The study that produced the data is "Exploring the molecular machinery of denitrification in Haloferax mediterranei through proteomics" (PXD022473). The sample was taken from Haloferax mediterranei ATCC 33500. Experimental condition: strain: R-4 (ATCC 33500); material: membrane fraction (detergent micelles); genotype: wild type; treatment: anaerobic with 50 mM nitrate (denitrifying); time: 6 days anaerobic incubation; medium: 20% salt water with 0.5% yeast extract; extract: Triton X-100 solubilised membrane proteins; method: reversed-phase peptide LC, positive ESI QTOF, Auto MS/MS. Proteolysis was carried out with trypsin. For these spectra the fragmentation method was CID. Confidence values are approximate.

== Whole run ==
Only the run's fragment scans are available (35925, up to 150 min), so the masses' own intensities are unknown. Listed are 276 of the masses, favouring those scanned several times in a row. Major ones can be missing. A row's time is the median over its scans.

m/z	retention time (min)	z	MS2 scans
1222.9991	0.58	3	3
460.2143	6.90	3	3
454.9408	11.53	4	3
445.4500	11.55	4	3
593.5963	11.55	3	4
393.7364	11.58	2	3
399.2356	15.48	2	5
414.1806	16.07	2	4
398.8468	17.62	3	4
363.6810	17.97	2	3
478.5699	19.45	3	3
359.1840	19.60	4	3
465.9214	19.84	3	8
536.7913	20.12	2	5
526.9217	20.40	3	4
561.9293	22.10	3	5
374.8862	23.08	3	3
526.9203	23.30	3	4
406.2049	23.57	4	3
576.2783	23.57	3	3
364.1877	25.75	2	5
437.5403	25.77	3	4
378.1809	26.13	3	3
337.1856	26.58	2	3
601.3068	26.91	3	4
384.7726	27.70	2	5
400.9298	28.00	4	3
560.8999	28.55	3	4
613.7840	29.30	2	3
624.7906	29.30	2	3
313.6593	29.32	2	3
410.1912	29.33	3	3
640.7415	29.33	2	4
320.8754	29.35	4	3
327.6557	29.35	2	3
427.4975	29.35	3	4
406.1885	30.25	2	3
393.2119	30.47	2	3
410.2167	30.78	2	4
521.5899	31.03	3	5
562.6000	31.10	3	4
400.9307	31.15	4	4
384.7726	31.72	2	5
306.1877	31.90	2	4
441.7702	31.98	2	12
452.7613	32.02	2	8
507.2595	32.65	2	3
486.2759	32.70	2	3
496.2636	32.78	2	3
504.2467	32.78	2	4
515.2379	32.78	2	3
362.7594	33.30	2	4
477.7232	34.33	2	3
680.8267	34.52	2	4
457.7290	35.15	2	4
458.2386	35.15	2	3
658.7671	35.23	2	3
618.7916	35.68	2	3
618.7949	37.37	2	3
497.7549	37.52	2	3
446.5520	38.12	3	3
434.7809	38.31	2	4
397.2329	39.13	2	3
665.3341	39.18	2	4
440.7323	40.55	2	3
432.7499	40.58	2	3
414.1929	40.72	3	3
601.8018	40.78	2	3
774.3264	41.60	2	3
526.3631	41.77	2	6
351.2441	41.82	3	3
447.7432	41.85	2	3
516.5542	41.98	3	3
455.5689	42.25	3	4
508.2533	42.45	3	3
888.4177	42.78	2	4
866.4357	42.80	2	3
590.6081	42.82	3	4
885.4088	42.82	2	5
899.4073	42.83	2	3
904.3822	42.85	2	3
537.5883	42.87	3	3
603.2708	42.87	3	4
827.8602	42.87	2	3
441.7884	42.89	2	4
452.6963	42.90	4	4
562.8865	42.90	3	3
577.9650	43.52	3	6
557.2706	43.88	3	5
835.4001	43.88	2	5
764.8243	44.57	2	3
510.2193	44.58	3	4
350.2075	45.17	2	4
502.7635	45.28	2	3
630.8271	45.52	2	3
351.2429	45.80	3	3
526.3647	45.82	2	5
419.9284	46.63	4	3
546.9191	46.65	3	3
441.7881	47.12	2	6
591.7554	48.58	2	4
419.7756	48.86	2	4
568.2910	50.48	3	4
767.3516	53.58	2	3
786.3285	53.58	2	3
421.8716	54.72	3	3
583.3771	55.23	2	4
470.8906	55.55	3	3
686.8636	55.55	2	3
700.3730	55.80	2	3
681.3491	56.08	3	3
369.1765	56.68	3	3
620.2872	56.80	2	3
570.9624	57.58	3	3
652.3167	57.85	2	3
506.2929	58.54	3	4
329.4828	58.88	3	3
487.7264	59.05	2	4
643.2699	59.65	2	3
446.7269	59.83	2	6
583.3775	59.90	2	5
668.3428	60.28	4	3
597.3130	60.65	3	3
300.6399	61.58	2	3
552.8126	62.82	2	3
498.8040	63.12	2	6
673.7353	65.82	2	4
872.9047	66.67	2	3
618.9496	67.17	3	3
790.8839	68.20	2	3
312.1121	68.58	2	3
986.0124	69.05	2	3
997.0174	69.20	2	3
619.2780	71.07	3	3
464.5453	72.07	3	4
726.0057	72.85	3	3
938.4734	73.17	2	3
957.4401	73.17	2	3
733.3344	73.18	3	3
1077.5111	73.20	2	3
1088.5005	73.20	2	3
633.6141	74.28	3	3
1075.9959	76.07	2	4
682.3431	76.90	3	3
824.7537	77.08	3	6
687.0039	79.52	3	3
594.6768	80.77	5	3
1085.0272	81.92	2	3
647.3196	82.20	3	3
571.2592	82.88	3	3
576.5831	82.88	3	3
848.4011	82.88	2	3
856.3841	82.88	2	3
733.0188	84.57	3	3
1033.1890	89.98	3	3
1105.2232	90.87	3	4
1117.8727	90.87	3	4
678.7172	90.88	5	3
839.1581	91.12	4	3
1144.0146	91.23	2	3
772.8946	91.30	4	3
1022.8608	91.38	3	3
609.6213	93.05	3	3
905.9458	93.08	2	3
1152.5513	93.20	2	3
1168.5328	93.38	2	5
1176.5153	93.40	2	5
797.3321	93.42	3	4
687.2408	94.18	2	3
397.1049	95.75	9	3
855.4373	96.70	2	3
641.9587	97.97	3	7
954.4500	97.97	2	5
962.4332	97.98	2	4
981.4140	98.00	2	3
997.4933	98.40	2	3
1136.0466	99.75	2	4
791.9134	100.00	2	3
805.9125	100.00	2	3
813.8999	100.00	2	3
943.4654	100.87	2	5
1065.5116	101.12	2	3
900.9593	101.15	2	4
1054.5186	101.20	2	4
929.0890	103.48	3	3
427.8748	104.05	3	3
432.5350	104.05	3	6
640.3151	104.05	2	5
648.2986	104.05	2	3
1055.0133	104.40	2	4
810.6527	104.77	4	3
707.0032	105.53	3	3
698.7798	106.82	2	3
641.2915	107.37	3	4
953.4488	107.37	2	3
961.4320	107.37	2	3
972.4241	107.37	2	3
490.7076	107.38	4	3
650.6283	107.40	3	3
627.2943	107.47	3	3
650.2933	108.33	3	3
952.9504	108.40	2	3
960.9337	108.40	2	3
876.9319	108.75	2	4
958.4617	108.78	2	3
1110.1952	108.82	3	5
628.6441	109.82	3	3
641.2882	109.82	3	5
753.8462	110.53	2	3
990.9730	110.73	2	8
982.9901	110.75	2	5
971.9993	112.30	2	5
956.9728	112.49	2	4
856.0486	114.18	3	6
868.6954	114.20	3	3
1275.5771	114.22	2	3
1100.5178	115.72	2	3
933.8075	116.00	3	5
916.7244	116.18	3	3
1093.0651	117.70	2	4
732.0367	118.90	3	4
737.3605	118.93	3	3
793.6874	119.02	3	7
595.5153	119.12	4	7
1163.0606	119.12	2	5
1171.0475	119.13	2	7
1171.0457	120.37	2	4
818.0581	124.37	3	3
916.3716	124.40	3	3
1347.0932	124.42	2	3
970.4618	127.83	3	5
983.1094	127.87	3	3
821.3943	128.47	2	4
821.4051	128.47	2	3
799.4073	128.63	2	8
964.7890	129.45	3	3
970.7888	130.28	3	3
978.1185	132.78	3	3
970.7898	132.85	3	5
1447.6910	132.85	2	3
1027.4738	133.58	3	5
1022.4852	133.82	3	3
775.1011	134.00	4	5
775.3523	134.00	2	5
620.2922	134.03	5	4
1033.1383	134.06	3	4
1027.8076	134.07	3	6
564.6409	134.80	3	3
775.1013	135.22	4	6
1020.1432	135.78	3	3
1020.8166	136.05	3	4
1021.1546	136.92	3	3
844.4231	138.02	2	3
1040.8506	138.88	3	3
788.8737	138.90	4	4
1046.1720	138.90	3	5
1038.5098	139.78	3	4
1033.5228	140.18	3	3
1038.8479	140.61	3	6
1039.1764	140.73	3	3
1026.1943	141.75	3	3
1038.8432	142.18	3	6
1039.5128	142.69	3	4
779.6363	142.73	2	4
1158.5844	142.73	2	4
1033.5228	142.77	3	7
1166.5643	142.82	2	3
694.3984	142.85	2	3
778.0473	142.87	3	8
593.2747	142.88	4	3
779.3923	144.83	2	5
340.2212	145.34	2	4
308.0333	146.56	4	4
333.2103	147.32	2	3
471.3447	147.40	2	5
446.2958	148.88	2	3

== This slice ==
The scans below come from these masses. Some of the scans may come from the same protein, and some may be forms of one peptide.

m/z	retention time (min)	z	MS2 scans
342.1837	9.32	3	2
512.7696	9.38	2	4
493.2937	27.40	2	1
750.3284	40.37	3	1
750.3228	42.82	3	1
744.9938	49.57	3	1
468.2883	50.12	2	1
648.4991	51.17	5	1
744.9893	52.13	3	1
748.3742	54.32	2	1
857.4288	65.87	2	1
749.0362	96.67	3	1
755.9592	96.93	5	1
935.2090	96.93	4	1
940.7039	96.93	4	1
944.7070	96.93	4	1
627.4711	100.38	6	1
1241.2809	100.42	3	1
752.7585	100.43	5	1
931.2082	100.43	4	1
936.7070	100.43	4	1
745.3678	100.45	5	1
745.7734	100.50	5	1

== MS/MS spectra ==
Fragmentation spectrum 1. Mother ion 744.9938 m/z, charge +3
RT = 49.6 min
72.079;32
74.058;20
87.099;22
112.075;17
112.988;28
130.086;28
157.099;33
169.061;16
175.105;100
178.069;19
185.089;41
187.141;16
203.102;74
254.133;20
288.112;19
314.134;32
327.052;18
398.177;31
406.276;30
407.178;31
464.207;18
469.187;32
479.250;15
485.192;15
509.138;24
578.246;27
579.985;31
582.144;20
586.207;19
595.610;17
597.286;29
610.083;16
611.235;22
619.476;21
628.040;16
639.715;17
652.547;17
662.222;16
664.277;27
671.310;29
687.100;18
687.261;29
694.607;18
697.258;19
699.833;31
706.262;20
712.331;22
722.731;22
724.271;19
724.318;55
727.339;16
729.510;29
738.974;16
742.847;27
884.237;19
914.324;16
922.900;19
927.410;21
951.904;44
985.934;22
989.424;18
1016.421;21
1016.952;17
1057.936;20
Top hit: TTEGNDMEVTLDNTDGMRPH (60%); else another sequence or form (40%)
Source protein: Membrane protein (aniA, I3R6M2), if the peptide is right
Fragment assignments: immonium V 72.079, a2 175.105, b2-18 185.089, b2 203.102, b3-18 314.134, y7-18^2+ 398.177, y8^2+ 464.207, b5-18 485.192, y5 597.286, y6 712.331, p-18^3+ 738.974, y13^2+ 742.847, y16^2+ 922.900, y8 927.410, y19-17^2+ 1057.936

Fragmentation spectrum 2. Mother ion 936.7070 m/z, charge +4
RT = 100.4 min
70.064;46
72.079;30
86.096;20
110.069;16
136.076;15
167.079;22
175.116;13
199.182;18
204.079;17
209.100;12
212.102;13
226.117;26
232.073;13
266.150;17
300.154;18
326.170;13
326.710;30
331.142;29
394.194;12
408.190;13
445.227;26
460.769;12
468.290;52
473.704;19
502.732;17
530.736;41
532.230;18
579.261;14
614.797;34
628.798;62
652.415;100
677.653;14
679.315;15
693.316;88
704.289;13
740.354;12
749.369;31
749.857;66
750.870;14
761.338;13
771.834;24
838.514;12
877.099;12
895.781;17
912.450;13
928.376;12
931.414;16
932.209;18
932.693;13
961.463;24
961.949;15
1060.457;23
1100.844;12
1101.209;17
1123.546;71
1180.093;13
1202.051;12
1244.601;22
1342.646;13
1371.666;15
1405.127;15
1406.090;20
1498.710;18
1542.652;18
Top hit: HAVHPGESMGGPVELPQVWAFSADDGDPSVPGPILR and a sodium ion in place of a proton (+21.982 Da), position not fixed by the fragments (40%); else another sequence or form (60%)
Source protein: Membrane protein (aniA, I3R6M2), if the peptide is right
Fragment assignments: immonium P 70.064, immonium V 72.079, immonium L/I 86.096, immonium H 110.069, y1 175.116, b2 209.100, internal-GGP 212.102, internal-PQ 226.117, b6^2+ 300.154, internal-PVE 326.170, y6^2+ 326.710, b8^2+ 408.190, b4 445.227, y9^2+ 468.290, b9^2+ 473.704, b11^2+ 530.736, b12^2+ 579.261, b13^2+ 628.798, y6 652.415, b14^2+ 693.316, b15^2+ 749.857, y8 838.514, p-18^4+ 932.209, y18^2+ 961.463, b11 1060.457, y21^2+ 1123.546, y22^2+ 1180.093, y12 1244.601, y25^2+ 1342.646, b27^2+ 1405.127, b15 1498.710

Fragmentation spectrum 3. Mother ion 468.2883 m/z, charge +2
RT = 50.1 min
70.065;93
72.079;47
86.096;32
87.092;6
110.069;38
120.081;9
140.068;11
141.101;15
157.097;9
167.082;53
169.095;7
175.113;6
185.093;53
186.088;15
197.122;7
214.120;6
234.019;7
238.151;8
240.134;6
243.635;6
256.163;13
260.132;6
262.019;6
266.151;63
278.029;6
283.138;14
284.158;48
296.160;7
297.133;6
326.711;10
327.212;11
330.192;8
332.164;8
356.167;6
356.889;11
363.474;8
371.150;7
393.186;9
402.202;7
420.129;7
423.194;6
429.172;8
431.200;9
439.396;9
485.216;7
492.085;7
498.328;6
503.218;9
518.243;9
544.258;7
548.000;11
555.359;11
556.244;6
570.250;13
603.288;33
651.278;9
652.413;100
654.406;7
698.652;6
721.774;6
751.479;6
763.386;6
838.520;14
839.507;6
Top hit: PSVPGPILR (95%)
Source protein: Membrane protein (aniA, I3R6M2)
Fragment assignments: immonium P 70.065, immonium V 72.079, immonium L/I 86.096, a2 157.097, b2-18 167.082, b2 185.093, a3 256.163, b3-18 266.151, b3 284.158, y6^2+ 326.711, y5 555.359, y6 652.413, y7 751.479, y8 838.520

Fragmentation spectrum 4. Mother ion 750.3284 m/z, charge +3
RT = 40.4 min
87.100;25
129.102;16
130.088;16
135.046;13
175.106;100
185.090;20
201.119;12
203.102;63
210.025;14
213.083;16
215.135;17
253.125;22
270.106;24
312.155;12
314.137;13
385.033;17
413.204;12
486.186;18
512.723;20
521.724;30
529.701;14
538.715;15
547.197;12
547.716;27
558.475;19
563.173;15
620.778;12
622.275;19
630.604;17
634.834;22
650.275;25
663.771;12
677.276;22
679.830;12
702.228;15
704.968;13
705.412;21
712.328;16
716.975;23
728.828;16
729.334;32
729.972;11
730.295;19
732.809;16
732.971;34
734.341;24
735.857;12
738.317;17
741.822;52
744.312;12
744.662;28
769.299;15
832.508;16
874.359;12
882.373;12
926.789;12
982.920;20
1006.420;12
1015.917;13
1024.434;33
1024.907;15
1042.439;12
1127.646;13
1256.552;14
Top hit: TTEGNDM[Oxidation]EVTLDNTDGMRPH (30%); else another sequence or form (70%)
Source protein: Membrane protein (aniA, I3R6M2), if the peptide is right
Fragment assignments: a2 175.106, b2-18 185.090, b2 203.102, y2 253.125, b3-18 314.137, b5-17 486.186, y9-18^2+ 512.723, y9^2+ 521.724, y6 712.328, y13-17^2+ 734.341, p-18^3+ 744.312, y9-18 1024.434, y9 1042.439, y11 1256.552

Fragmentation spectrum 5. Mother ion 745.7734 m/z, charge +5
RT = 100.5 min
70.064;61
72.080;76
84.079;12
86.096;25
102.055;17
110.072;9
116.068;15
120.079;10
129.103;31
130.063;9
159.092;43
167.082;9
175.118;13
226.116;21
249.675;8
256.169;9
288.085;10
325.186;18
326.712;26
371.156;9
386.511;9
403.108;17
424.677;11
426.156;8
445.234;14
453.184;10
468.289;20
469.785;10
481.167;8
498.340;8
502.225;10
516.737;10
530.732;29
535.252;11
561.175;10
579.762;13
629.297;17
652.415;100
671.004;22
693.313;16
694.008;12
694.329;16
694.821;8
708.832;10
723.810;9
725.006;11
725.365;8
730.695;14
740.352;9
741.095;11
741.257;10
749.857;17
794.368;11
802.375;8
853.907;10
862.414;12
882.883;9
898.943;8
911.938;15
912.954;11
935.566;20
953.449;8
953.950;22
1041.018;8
Top hit: HAVHPGESMGGPVELPQVWAFSADDGDPSVPGPILR via the M+3 peak (90%)
Source protein: Membrane protein (aniA, I3R6M2)
Fragment assignments: immonium P 70.064, immonium V 72.080, immonium L/I 86.096, immonium E 102.055, immonium H 110.072, immonium F 120.079, immonium W 159.092, y1 175.118, y4^2+ 249.675, internal-DDG 288.085, internal-PQV 325.186, y6^2+ 326.712, internal-PGES 371.156, b12^3+ 386.511, internal-DDGD 403.108, b4 445.234, y9^2+ 468.289, y4 498.340, b10^2+ 502.225, b11^2+ 530.732, y6 652.415, b14^2+ 693.313, b20^3+ 694.008, b15^2+ 749.857, b17-17^2+ 853.907, b17^2+ 862.414, b18^2+ 911.938, y9 935.566

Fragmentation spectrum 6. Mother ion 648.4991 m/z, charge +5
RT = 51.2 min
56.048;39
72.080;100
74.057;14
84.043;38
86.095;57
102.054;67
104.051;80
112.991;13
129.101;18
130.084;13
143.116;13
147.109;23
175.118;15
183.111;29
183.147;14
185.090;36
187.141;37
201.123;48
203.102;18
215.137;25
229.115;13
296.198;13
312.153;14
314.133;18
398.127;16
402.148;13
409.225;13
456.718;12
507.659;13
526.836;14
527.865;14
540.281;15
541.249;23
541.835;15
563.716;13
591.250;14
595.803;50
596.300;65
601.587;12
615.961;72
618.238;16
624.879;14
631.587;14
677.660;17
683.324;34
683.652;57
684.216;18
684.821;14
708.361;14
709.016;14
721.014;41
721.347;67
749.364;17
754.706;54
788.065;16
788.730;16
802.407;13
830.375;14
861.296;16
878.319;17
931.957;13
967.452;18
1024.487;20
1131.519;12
Top hit: TTEGNDMEVTLDNTDGMRPHTVHFHGAQK (90%)
Source protein: Membrane protein (aniA, I3R6M2)
Fragment assignments: immonium V 72.080, immonium E-18 84.043, immonium L/I 86.095, immonium E 102.054, immonium M 104.051, y1-18 129.101, y1-17 130.084, b2-18 185.090, b2 203.102, b3-18 314.133, y5 540.281, b6 618.238, y18^3+ 683.324, y18^3+ M+1 683.652, y19^3+ 721.014, y19^3+ M+1 721.347, y20^3+ 754.706, b8-17 861.296, b8 878.319, y18^2+ 1024.487

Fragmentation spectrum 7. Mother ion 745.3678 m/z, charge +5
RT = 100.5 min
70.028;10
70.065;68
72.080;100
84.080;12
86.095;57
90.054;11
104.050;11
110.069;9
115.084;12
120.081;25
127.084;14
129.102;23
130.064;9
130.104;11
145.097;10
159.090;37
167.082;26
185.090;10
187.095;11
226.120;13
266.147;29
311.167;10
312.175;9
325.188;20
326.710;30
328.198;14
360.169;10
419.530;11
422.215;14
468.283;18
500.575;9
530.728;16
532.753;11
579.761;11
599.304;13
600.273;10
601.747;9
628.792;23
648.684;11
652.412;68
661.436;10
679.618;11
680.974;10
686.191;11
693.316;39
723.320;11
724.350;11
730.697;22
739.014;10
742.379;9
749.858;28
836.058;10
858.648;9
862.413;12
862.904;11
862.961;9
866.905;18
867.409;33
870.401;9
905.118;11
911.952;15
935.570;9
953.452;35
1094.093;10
Top hit: HAVHPGESMGGPVELPQVWAFSADDGDPSVPGPILR via the M+1 peak (90%)
Source protein: Membrane protein (aniA, I3R6M2)
Fragment assignments: immonium P 70.065, immonium V 72.080, immonium L/I 86.095, immonium M 104.050, immonium H 110.069, immonium F 120.081, immonium W 159.090, internal-PS-18 167.082, internal-PS 185.090, internal-PQ 226.120, internal-PQV 325.188, y6^2+ 326.710, b13^3+ 419.530, y9^2+ 468.283, b11^2+ 530.728, b6 599.304, b13^2+ 628.792, y6 652.412, b14^2+ 693.316, b15^2+ 749.858, b17^2+ 862.413, b18^2+ 911.952, y9 935.570

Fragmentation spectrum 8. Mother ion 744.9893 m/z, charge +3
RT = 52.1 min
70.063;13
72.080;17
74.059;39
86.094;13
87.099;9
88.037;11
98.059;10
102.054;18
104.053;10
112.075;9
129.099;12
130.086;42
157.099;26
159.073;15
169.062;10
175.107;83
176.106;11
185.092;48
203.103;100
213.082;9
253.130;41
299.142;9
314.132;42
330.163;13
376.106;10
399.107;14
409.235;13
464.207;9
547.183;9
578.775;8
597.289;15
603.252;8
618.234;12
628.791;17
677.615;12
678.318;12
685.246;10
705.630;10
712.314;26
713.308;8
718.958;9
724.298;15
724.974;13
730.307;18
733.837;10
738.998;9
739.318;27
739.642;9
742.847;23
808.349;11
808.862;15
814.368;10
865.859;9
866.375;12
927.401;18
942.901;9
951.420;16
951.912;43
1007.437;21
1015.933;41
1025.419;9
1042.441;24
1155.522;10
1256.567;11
Top hit: TTEGNDMEVTLDNTDGMRPH (99%)
Source protein: Membrane protein (aniA, I3R6M2)
Fragment assignments: immonium P 70.063, immonium V 72.080, a1 74.059, immonium L/I 86.094, immonium E 102.054, immonium M 104.053, a2 175.107, b2-18 185.092, b2 203.103, y2 253.130, b3-18 314.132, y3 409.235, y8^2+ 464.207, y5 597.289, b6 618.234, y11^2+ 628.791, y12^2+ 678.318, y6 712.314, y13-18^2+ 733.837, p-18^3+ 738.998, p-17^3+ 739.318, y13^2+ 742.847, y14^2+ 808.349, y8 927.401, y17-17^2+ 942.901, y17^2+ 951.420, y18-17^2+ 1007.437, y18^2+ 1015.933, y9-17 1025.419, y9 1042.441, y10 1155.522, y11 1256.567

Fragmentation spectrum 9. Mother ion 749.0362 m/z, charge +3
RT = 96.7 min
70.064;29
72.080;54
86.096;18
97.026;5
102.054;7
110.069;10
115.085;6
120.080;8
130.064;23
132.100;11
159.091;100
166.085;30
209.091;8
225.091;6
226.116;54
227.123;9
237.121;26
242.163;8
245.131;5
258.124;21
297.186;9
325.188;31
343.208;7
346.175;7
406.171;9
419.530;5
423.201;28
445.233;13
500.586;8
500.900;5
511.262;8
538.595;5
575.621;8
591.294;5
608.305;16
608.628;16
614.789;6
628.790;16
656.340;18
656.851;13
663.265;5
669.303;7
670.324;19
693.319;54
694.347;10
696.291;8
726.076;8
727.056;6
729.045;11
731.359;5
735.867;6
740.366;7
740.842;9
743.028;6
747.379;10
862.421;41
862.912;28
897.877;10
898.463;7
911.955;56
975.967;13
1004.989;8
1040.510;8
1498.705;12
Top hit: HAVHPGESMGGPVELPQVWAF (90%)
Source protein: Membrane protein (aniA, I3R6M2)
Fragment assignments: immonium P 70.064, immonium V 72.080, immonium L/I 86.096, immonium E 102.054, immonium H 110.069, immonium F 120.080, immonium W 159.091, y1 166.085, internal-PQ 226.116, y2 237.121, internal-WA 258.124, internal-PQV 325.188, y3 423.201, b4 445.233, internal-PQVW 511.262, b13^2+ 628.790, b14^2+ 693.319, b15-18^2+ 740.842, p-18^3+ 743.028, y6 747.379, b17^2+ 862.421, b18^2+ 911.955, b19^2+ 1004.989, b20^2+ 1040.510, b15 1498.705

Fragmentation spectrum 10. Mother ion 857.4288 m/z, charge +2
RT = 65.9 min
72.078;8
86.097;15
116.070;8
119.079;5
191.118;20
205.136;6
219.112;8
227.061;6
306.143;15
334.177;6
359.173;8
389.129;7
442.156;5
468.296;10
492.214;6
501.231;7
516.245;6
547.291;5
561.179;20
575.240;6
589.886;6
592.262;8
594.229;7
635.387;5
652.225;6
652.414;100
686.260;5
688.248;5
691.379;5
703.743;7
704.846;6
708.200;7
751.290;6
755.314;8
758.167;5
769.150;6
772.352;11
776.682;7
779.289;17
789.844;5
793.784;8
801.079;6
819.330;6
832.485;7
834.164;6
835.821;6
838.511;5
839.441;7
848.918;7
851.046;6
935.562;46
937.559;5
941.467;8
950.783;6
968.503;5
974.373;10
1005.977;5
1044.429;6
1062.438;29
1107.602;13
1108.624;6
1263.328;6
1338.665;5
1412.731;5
Relative to scan 3, the neutral mass is about 778.28 Da heavier. Recurring here: that scan's y6 and y8. Shifted by that mass: scan 3's b3 to 1062.438 (b11 here).
Top hit: AFSADDGDPSVPGPILR (90%)
Source protein: Membrane protein (aniA, I3R6M2)
Fragment assignments: immonium V 72.078, immonium L/I 86.097, a2 191.118, b2 219.112, b3 306.143, b4-18 359.173, internal-SADD 389.129, y9^2+ 468.296, b5 492.214, y6-17 635.387, y6 652.414, y14^2+ 704.846, a8 751.290, b8 779.289, y8 838.511, p-17^2+ 848.918, y9 935.562, b11-18 1044.429, b11 1062.438, y11 1107.602

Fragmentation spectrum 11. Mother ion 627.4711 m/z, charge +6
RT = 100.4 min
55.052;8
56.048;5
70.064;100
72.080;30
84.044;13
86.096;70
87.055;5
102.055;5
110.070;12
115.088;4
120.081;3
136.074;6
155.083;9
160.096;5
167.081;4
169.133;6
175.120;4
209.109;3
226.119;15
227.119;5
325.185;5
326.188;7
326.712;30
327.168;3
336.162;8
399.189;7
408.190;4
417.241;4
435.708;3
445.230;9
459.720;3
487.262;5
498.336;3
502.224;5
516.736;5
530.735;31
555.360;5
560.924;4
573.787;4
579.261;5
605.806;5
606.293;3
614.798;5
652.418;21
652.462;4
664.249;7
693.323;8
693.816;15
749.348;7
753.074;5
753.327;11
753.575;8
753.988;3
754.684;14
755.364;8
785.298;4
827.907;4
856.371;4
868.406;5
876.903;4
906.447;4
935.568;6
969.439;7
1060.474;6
Top hit: HAVHPGESMGGPVELPQVWAFSADDGDPSVPGPILR with a potassium ion in place of a proton (+37.956 Da); the site is not settled (40%); else another sequence or form (60%)
Source protein: Membrane protein (aniA, I3R6M2), if the peptide is right
Fragment assignments: immonium P 70.064, immonium V 72.080, immonium E-18 84.044, immonium L/I 86.096, immonium E 102.055, immonium H 110.070, immonium F 120.081, internal-PG 155.083, y1 175.120, internal-PQ 226.119, internal-PQV 325.185, y6^2+ 326.712, b8-18^2+ 399.189, b8^2+ 408.190, b4 445.230, y4 498.336, b10^2+ 502.224, b11^2+ 530.735, y5 555.360, b12^2+ 579.261, y6 652.418, b14^2+ 693.323, y9 935.568, y18^2+ 969.439, b11 1060.474

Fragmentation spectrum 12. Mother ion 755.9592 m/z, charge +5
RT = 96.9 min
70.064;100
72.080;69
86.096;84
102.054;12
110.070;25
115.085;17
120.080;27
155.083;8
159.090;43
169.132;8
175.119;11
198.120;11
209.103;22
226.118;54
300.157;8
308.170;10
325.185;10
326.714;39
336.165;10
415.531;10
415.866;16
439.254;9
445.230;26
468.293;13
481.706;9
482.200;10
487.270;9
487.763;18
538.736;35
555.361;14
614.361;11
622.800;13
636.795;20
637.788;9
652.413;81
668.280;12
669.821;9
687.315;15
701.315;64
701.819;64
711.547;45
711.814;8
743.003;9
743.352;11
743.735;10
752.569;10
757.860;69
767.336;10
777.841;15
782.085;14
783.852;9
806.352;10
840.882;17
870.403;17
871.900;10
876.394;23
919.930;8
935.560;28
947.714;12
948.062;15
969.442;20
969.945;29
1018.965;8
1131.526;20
Relative to scan 10, this peptide measures about 2061.92 Da heavier. Recurring here: that scan's y6, y9 and y9^2+.
Top hit: HAVHPGESM[Oxidation]GGPVELPQVWAFSADDGDPSVPGPILR and a potassium ion in place of a proton (+37.956 Da), position not fixed by the fragments (85%); else another sequence or form (15%)
Source protein: Membrane protein (aniA, I3R6M2)
Fragment assignments: immonium P 70.064, immonium V 72.080, immonium L/I 86.096, immonium E 102.054, immonium H 110.070, immonium F 120.080, internal-PG 155.083, immonium W 159.090, y1 175.119, b2 209.103, internal-PQ 226.118, b6^2+ 300.157, b3 308.170, internal-PQV 325.185, y6^2+ 326.714, internal-PVEL 439.254, b4 445.230, y9^2+ 468.293, b9^2+ 481.706, b11^2+ 538.736, y5 555.361, b13^2+ 636.795, y6 652.413, b14^2+ 701.315, b14^2+ M+1 701.819, b15^2+ 757.860, y15^2+ 767.336, y16^2+ 840.882, b17^2+ 870.403, y17^2+ 876.394, b18^2+ 919.930, y9 935.560, y18^2+ 969.442, y18^2+ M+1 969.945, y19^2+ 1018.965, y21^2+ 1131.526

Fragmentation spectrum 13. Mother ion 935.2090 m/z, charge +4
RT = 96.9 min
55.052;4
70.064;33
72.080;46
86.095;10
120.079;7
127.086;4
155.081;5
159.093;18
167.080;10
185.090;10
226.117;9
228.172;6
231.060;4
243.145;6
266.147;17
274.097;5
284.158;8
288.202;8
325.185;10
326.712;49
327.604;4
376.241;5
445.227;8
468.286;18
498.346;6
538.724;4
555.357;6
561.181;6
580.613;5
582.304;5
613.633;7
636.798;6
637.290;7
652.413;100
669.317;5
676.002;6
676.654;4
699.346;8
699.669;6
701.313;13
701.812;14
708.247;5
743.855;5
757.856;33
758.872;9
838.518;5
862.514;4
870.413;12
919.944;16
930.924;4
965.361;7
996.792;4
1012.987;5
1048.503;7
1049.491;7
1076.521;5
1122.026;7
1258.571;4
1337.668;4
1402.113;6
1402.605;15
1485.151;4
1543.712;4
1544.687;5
Relative to scan 12, this peptide measures about 37.95 Da lighter. The peaks in common include that scan's b14^2+, b15^2+, b17^2+, b18^2+, y5, y6, y6^2+ and y9^2+.
Top hit: HAVHPGESM[Oxidation]GGPVELPQVWAFSADDGDPSVPGPILR (95%)
Source protein: Membrane protein (aniA, I3R6M2)
Fragment assignments: immonium P 70.064, immonium V 72.080, immonium L/I 86.095, immonium F 120.079, internal-PG-28 127.086, internal-PG 155.081, immonium W 159.093, internal-PS-18 167.080, internal-PS 185.090, internal-PQ 226.117, internal-DD 231.060, internal-PSV-18 266.147, internal-PSV 284.158, y2 288.202, internal-PQV 325.185, y6^2+ 326.712, y7^2+ 376.241, b4 445.227, y9^2+ 468.286, y4 498.346, b11^2+ 538.724, y5 555.357, b17^3+ 580.613, internal-PQVWA 582.304, b18^3+ 613.633, b13^2+ 636.798, y6 652.413, b20^3+ 699.346, b14^2+ 701.313, b14^2+ M+1 701.812, b15^2+ 757.856, y8 838.518, b17^2+ 870.413, b18^2+ 919.944, b19^2+ 1012.987, b20^2+ 1048.503, b21^2+ 1122.026, b24^2+ 1258.571, y13 1337.668, b27^2+ 1402.113, b27^2+ M+1 1402.605, b29-18^2+ 1485.151, b30^2+ 1543.712

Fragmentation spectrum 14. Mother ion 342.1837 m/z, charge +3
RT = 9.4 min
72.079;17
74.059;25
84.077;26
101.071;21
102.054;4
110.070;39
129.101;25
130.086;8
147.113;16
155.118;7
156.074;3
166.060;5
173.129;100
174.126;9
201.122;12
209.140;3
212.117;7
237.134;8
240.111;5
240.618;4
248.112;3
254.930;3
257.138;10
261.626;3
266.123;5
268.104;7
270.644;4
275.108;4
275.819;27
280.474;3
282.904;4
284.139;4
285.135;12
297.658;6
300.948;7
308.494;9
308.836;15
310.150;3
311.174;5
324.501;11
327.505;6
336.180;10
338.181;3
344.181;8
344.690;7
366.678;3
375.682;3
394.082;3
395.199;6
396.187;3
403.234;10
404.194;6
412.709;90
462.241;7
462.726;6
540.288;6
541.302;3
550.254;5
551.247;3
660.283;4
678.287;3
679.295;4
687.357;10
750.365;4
Top hit: TVHFHGAQK (99%)
Source protein: Membrane protein (aniA, I3R6M2)
Fragment assignments: immonium V 72.079, y1^2+ 74.059, immonium Q 101.071, immonium H 110.070, y1-18 129.101, y1-17 130.086, y1 147.113, a2 173.129, b2 201.122, internal-VH-28 209.140, internal-VH 237.134, internal-HF-28 257.138, internal-HGA 266.123, y5^2+ 270.644, internal-HF 285.135, p-18^3+ 336.180, b3 338.181, y6^2+ 344.181, b7-18^2+ 366.678, b7^2+ 375.682, y4 403.234, y7-17^2+ 404.194, y7^2+ 412.709, y8^2+ 462.241, y5 540.288, y6 687.357, b7 750.365

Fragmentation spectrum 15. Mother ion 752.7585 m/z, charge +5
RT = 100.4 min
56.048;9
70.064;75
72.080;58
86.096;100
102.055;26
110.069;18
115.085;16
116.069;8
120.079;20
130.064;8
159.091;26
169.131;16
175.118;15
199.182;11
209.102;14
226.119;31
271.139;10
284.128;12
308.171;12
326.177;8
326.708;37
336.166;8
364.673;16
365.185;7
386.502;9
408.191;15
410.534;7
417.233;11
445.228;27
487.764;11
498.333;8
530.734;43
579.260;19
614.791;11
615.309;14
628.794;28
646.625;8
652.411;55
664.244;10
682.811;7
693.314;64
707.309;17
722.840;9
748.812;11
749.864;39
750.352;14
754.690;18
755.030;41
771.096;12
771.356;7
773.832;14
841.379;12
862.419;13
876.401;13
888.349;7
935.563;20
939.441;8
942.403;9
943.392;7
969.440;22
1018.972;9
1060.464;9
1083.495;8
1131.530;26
Top hit: HAVHPGESMGGPVELPQVWAFSADDGDPSVPGPILR + a calcium ion in place of two protons (+37.947 Da) (site open) (40%); else another sequence or form (60%)
Source protein: Membrane protein (aniA, I3R6M2), if the peptide is right
Fragment assignments: immonium P 70.064, immonium V 72.080, immonium L/I 86.096, immonium E 102.055, immonium H 110.069, immonium F 120.079, immonium W 159.091, y1 175.118, b2 209.102, internal-PQ 226.119, b3 308.171, y6^2+ 326.708, b7^2+ 364.673, b8^2+ 408.191, a4 417.233, b4 445.228, y4 498.333, b11^2+ 530.734, b12^2+ 579.260, b13^2+ 628.794, y6 652.411, b14^2+ 693.314, b15^2+ 749.864, b17^2+ 862.419, y17^2+ 876.401, y9 935.563, b27^3+ 942.403, y18^2+ 969.440, y19^2+ 1018.972, b11 1060.464, y21^2+ 1131.530

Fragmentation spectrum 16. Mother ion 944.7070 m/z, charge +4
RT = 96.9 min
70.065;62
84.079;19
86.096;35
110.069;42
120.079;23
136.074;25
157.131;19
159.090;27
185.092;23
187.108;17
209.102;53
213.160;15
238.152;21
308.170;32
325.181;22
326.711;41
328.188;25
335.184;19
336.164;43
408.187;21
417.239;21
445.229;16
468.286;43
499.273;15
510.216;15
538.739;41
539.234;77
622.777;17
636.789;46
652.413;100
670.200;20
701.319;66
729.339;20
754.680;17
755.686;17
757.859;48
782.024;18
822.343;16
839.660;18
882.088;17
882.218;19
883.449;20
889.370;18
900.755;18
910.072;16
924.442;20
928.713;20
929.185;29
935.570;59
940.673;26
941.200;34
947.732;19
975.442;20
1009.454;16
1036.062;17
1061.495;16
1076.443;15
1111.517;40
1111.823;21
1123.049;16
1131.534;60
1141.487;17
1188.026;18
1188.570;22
Top hit: HAVHPGESM[Oxidation]GGPVELPQVWAFSADDGDPSVPGPILR plus a potassium ion in place of a proton (+37.956 Da), site not determined (40%); else another sequence or form (60%)
Source protein: Membrane protein (aniA, I3R6M2), if the peptide is right
Fragment assignments: immonium P 70.065, immonium L/I 86.096, immonium H 110.069, immonium F 120.079, immonium W 159.090, internal-PS 185.092, internal-SV 187.108, b2 209.102, b3 308.170, y6^2+ 326.711, b8^2+ 408.187, b4 445.229, y9^2+ 468.286, b10^2+ 510.216, b11^2+ 538.739, b13^2+ 636.789, y6 652.413, b14^2+ 701.319, b15^2+ 757.859, y9 935.570, b27^3+ 947.732, b11 1076.443, y21^2+ 1131.534

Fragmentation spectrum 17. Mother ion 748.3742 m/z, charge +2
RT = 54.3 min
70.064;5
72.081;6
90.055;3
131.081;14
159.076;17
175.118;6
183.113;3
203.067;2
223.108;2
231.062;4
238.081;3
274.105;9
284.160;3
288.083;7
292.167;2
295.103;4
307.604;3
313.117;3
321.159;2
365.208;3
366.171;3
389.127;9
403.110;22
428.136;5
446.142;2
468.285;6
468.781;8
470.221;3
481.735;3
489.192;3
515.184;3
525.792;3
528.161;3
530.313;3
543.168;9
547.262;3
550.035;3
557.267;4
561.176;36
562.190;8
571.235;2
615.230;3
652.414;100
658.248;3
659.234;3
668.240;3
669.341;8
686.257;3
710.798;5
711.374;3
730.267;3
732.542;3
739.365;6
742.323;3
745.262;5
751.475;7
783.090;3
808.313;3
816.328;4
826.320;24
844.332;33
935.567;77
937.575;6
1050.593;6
Against scan 10, the neutral mass is about 218.11 Da lighter. Shared peaks include scan 10's y6, y9 and y9^2+. Moved by the same mass: that scan's b5 to 274.105 (b3 here), b8 to 561.176 (b6 here), b11 to 844.332 (b9 here).
Top hit: SADDGDPSVPGPILR (99%)
Source protein: Membrane protein (aniA, I3R6M2)
Fragment assignments: immonium P 70.064, immonium V 72.081, a2 131.081, b2 159.076, y1 175.118, internal-DD-28 203.067, internal-DD 231.062, b3 274.105, internal-PSV 284.160, internal-DDG 288.083, b4 389.127, internal-DDGD 403.110, b5-18 428.136, y9^2+ 468.285, y10^2+ 525.792, b6-18 543.168, b6 561.176, y6 652.414, y13^2+ 669.341, p-18^2+ 739.365, b8 745.262, y7 751.475, b9-18 826.320, b9 844.332, y9 935.567, y10 1050.593

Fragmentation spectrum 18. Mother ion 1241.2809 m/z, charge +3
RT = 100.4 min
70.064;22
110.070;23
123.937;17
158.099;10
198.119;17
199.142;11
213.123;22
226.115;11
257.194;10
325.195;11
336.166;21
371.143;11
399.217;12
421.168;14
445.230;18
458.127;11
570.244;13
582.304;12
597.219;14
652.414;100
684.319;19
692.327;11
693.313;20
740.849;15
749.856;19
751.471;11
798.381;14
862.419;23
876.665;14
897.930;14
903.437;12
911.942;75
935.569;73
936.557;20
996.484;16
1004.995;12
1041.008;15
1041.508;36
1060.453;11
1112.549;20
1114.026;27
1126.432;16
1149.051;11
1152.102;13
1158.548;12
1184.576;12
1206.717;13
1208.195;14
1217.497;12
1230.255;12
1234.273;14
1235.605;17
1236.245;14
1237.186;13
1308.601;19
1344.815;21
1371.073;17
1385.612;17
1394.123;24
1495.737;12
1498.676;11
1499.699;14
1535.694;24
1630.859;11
Relative to scan 13, the neutral mass is about 15.99 Da lighter. Recurring here: that scan's b4 and y6. Moved by the same mass, divided by the ion's charge: scan 13's b14^2+ to 693.313, b15^2+ to 749.856, b17^2+ to 862.419, b18^2+ to 911.942, b19^2+ to 1004.995.
Top hit: HAVHPGESMGGPVELPQVWAFSADDGDPSVPGPILR (90%)
Source protein: Membrane protein (aniA, I3R6M2)
Fragment assignments: immonium P 70.064, immonium H 110.070, internal-FSAD 421.168, b4 445.230, b12-18^2+ 570.244, internal-PQVWA 582.304, y6 652.414, b14-18^2+ 684.319, b14^2+ 693.313, b15-18^2+ 740.849, b15^2+ 749.856, y7 751.471, b16^2+ 798.381, b17^2+ 862.419, b18-17^2+ 903.437, b18^2+ 911.942, y9 935.569, b19-17^2+ 996.484, b19^2+ 1004.995, b11 1060.453, y21^2+ 1112.549, b21^2+ 1114.026, b22-17^2+ 1149.051, b23-17^2+ 1184.576, p-17^3+ 1235.605, b14 1385.612, b27^2+ 1394.123, y15 1495.737, b15 1498.676, b30^2+ 1535.694

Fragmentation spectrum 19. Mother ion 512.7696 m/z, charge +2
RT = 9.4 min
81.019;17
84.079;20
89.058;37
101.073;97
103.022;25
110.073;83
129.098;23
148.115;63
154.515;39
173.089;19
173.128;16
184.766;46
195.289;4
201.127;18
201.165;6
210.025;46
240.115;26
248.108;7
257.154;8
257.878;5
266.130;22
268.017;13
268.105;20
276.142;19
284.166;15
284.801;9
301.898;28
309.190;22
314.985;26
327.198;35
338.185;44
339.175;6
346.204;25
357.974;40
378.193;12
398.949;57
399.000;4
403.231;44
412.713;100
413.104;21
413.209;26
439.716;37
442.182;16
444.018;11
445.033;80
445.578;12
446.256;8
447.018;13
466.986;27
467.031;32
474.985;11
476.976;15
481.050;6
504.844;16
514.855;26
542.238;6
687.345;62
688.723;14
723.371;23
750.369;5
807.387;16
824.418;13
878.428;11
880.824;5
Same neutral mass as scan 14, at another charge and at about the same time. Shared peaks include scan 14's b2, b3, b7, y4, y6 and y7^2+.
Top hit: TVHFHGAQK (90%)
Source protein: Membrane protein (aniA, I3R6M2)
Fragment assignments: immonium H 110.073, a2 173.128, b2 201.127, b3 338.185, y3 346.204, y4 403.231, y7^2+ 412.713, b8^2+ 439.716, y6 687.345, b7 750.369, y7-17 807.387, y7 824.418, b8 878.428

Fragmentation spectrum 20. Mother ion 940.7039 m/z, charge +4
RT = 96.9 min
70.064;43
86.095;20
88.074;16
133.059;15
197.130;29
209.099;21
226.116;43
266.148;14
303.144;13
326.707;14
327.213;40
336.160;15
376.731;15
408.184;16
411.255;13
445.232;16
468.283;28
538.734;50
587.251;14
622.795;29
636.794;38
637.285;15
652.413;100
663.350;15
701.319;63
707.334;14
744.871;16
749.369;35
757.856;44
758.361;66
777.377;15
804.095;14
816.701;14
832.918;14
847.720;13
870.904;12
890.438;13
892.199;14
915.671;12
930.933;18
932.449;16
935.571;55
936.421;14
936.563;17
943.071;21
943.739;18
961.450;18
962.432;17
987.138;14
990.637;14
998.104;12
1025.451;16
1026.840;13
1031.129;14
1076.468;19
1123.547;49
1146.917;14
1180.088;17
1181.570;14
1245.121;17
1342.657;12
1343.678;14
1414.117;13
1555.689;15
Top hit: HAVHPGESM[Oxidation]GGPVELPQVWAFSADDGDPSVPGPILR and a sodium ion in place of a proton (+21.982 Da), position not fixed by the fragments (40%); else another sequence or form (60%)
Source protein: Membrane protein (aniA, I3R6M2), if the peptide is right
Fragment assignments: immonium P 70.064, immonium L/I 86.095, internal-PV 197.130, b2 209.099, internal-PQ 226.116, y6^2+ 326.707, y8-17^2+ 411.255, b4 445.232, y9^2+ 468.283, b11^2+ 538.734, b12^2+ 587.251, b13^2+ 636.794, y6 652.413, b14^2+ 701.319, y14-17^2+ 707.334, b15^2+ 757.856, b15^2+ M+1 758.361, b22^3+ 777.377, y9 935.571, y18^2+ 961.450, b9 962.432, b11 1076.468, y21^2+ 1123.547, y22^2+ 1180.088, y25^2+ 1342.657

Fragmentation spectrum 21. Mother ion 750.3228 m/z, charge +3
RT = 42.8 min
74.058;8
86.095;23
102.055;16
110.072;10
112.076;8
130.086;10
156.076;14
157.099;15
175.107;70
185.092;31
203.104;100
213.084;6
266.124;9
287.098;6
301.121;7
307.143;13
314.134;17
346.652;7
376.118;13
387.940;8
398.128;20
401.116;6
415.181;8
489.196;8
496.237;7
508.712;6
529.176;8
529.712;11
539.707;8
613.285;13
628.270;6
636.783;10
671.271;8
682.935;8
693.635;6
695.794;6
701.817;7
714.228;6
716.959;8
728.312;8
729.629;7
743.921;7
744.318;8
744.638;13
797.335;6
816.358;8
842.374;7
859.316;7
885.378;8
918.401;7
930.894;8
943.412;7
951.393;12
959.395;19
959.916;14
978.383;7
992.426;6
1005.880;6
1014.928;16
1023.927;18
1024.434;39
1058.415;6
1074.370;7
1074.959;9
Compared with scan 8, the neutral mass is about 16.00 Da heavier. Shared peaks include that scan's b2. Shifted by that mass, divided by the ion's charge: that scan's y5 to 613.285, y6 to 728.312, y8 to 943.412, y11^2+ to 636.783, y14^2+ to 816.358.
Top hit: TTEGNDMEVTLDNTDGM[Oxidation]RPH (99%)
Source protein: Membrane protein (aniA, I3R6M2)
Fragment assignments: immonium L/I 86.095, immonium E 102.055, immonium H 110.072, y1 156.076, a2 175.107, b2-18 185.092, b2 203.104, internal-GND 287.098, y5^2+ 307.143, b3-18 314.134, internal-DME 376.118, y7^2+ 415.181, y9^2+ 529.712, y5 613.285, y11-17^2+ 628.270, y11^2+ 636.783, y6 728.312, p-18^3+ 744.318, p-17^3+ 744.638, y14^2+ 816.358, y16^2+ 930.894, y8 943.412, y17^2+ 959.395, y18-18^2+ 1014.928, y18^2+ 1023.927, y18^2+ M+1 1024.434, y9 1058.415

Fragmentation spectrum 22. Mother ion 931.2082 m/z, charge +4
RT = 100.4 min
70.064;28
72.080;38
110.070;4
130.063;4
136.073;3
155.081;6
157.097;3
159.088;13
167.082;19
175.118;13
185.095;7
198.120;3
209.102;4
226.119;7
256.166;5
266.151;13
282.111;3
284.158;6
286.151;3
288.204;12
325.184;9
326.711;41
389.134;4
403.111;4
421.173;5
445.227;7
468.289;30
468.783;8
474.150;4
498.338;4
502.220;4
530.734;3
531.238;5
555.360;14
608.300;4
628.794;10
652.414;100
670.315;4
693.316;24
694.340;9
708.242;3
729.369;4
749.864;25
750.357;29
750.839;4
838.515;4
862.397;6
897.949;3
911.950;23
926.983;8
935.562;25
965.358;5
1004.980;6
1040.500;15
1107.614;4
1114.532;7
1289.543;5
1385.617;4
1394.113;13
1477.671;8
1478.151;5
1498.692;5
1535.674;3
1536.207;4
Same neutral mass as scan 18, in a different charge state and at about the same time. Recurring here: scan 18's b15, b15^2+, b18^2+, b19^2+, b27^2+, b30^2+, y6 and y9.
Top hit: HAVHPGESMGGPVELPQVWAFSADDGDPSVPGPILR (99%)
Source protein: Membrane protein (aniA, I3R6M2)
Fragment assignments: immonium P 70.064, immonium V 72.080, immonium H 110.070, internal-PG 155.081, y1 175.118, b2 209.102, internal-PQ 226.119, internal-PSV-18 266.151, internal-PSV 284.158, y2 288.204, internal-PQV 325.184, y6^2+ 326.711, internal-DDGD 403.111, internal-FSAD 421.173, b4 445.227, y9^2+ 468.289, y4 498.338, b10^2+ 502.220, b11^2+ 530.734, y5 555.360, b18^3+ 608.300, b13^2+ 628.794, y6 652.414, b14^2+ 693.316, internal-PQVWAF 729.369, b15^2+ 749.864, y8 838.515, b18^2+ 911.950, y9 935.562, b19^2+ 1004.980, b20^2+ 1040.500, y11 1107.614, b14 1385.617, b27^2+ 1394.113, b29-17^2+ 1477.671, b15 1498.692, b30^2+ 1535.674

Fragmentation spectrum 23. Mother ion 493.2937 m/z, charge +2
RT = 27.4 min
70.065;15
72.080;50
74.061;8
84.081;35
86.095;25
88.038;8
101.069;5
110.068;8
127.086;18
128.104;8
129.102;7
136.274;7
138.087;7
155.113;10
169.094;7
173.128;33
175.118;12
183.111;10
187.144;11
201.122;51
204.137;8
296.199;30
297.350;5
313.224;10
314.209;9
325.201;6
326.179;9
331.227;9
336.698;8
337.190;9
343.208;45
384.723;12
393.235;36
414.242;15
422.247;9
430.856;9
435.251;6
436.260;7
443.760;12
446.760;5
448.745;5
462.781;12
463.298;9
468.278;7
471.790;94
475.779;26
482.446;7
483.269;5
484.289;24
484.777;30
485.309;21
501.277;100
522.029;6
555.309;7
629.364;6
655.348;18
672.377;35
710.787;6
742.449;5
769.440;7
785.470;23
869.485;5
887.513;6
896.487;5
Top hit: VTLK[Carbamyl]SAPAR (90%)
Source protein: Membrane protein (aniA, I3R6M2)
Fragment assignments: immonium P 70.065, immonium V 72.080, immonium T 74.061, immonium L/I 86.095, a2 173.128, y1 175.118, b2-18 183.111, b2 201.122, b3-18 296.199, b3 314.209, y3-18 325.201, y3-17 326.179, y6^2+ 336.698, y3 343.208, y7-17^2+ 384.723, y7^2+ 393.235, y4 414.242, y8-17^2+ 435.251, y8^2+ 443.760, b4-17 468.278, y5-18 483.269, p-18^2+ 484.289, p-17^2+ 484.777, b4 485.309, y5 501.277, b5-17 555.309, y6-17 655.348, y6 672.377, y7 785.470, y8-17 869.485

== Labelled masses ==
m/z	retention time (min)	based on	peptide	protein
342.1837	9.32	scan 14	TVHFHGAQK	aniA
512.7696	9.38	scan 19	TVHFHGAQK	aniA
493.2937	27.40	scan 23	VTLK[Carbamyl]SAPAR	aniA
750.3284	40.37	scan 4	TTEGNDM[Oxidation]EVTLDNTDGMRPH (only a guess)	aniA, if the peptide is right
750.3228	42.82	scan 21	TTEGNDMEVTLDNTDGM[Oxidation]RPH	aniA
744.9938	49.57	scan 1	TTEGNDMEVTLDNTDGMRPH (uncertain)	aniA, if the peptide is right
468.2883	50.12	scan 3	PSVPGPILR	aniA
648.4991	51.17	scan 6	TTEGNDMEVTLDNTDGMRPHTVHFHGAQK	aniA
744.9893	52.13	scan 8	TTEGNDMEVTLDNTDGMRPH	aniA
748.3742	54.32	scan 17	SADDGDPSVPGPILR	aniA
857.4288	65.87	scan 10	AFSADDGDPSVPGPILR	aniA
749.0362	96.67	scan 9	HAVHPGESMGGPVELPQVWAF	aniA
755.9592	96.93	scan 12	HAVHPGESM[Oxidation]GGPVELPQVWAFSADDGDPSVPGPILR and a potassium ion in place of a proton (+37.956 Da), position not fixed by the fragments	aniA
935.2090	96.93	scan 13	HAVHPGESM[Oxidation]GGPVELPQVWAFSADDGDPSVPGPILR	aniA
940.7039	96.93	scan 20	HAVHPGESM[Oxidation]GGPVELPQVWAFSADDGDPSVPGPILR plus a sodium ion in place of a proton (+21.982 Da), site not determined (only a guess)	aniA, if the peptide is right
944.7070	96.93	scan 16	HAVHPGESM[Oxidation]GGPVELPQVWAFSADDGDPSVPGPILR with a potassium ion in place of a proton (+37.956 Da) (unlocalised) (only a guess)	aniA, if the peptide is right
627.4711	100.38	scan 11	HAVHPGESMGGPVELPQVWAFSADDGDPSVPGPILR plus a potassium ion in place of a proton (+37.956 Da), site not determined (only a guess)	aniA, if the peptide is right
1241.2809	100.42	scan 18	HAVHPGESMGGPVELPQVWAFSADDGDPSVPGPILR	aniA
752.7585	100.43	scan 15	HAVHPGESMGGPVELPQVWAFSADDGDPSVPGPILR and a calcium ion in place of two protons (+37.947 Da), position not fixed by the fragments (only a guess)	aniA, if the peptide is right
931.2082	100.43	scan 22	HAVHPGESMGGPVELPQVWAFSADDGDPSVPGPILR	aniA
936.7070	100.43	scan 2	HAVHPGESMGGPVELPQVWAFSADDGDPSVPGPILR + a sodium ion in place of a proton (+21.982 Da) (site open) (only a guess)	aniA, if the peptide is right
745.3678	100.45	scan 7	HAVHPGESMGGPVELPQVWAFSADDGDPSVPGPILR via the M+1 peak	aniA
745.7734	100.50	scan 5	HAVHPGESMGGPVELPQVWAFSADDGDPSVPGPILR via the M+3 peak	aniA

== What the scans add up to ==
- Scans 3, 5, 6, 7, 8, 9, 10, 12, 13, 14, 17, 18, 19, 21, 22 and 23: 9 peptides of Membrane protein (aniA, I3R6M2). These scans cover residues 77-150 of its 386 residues. Scans 1, 2, 4, 11, 15, 16 and 20 may belong here too.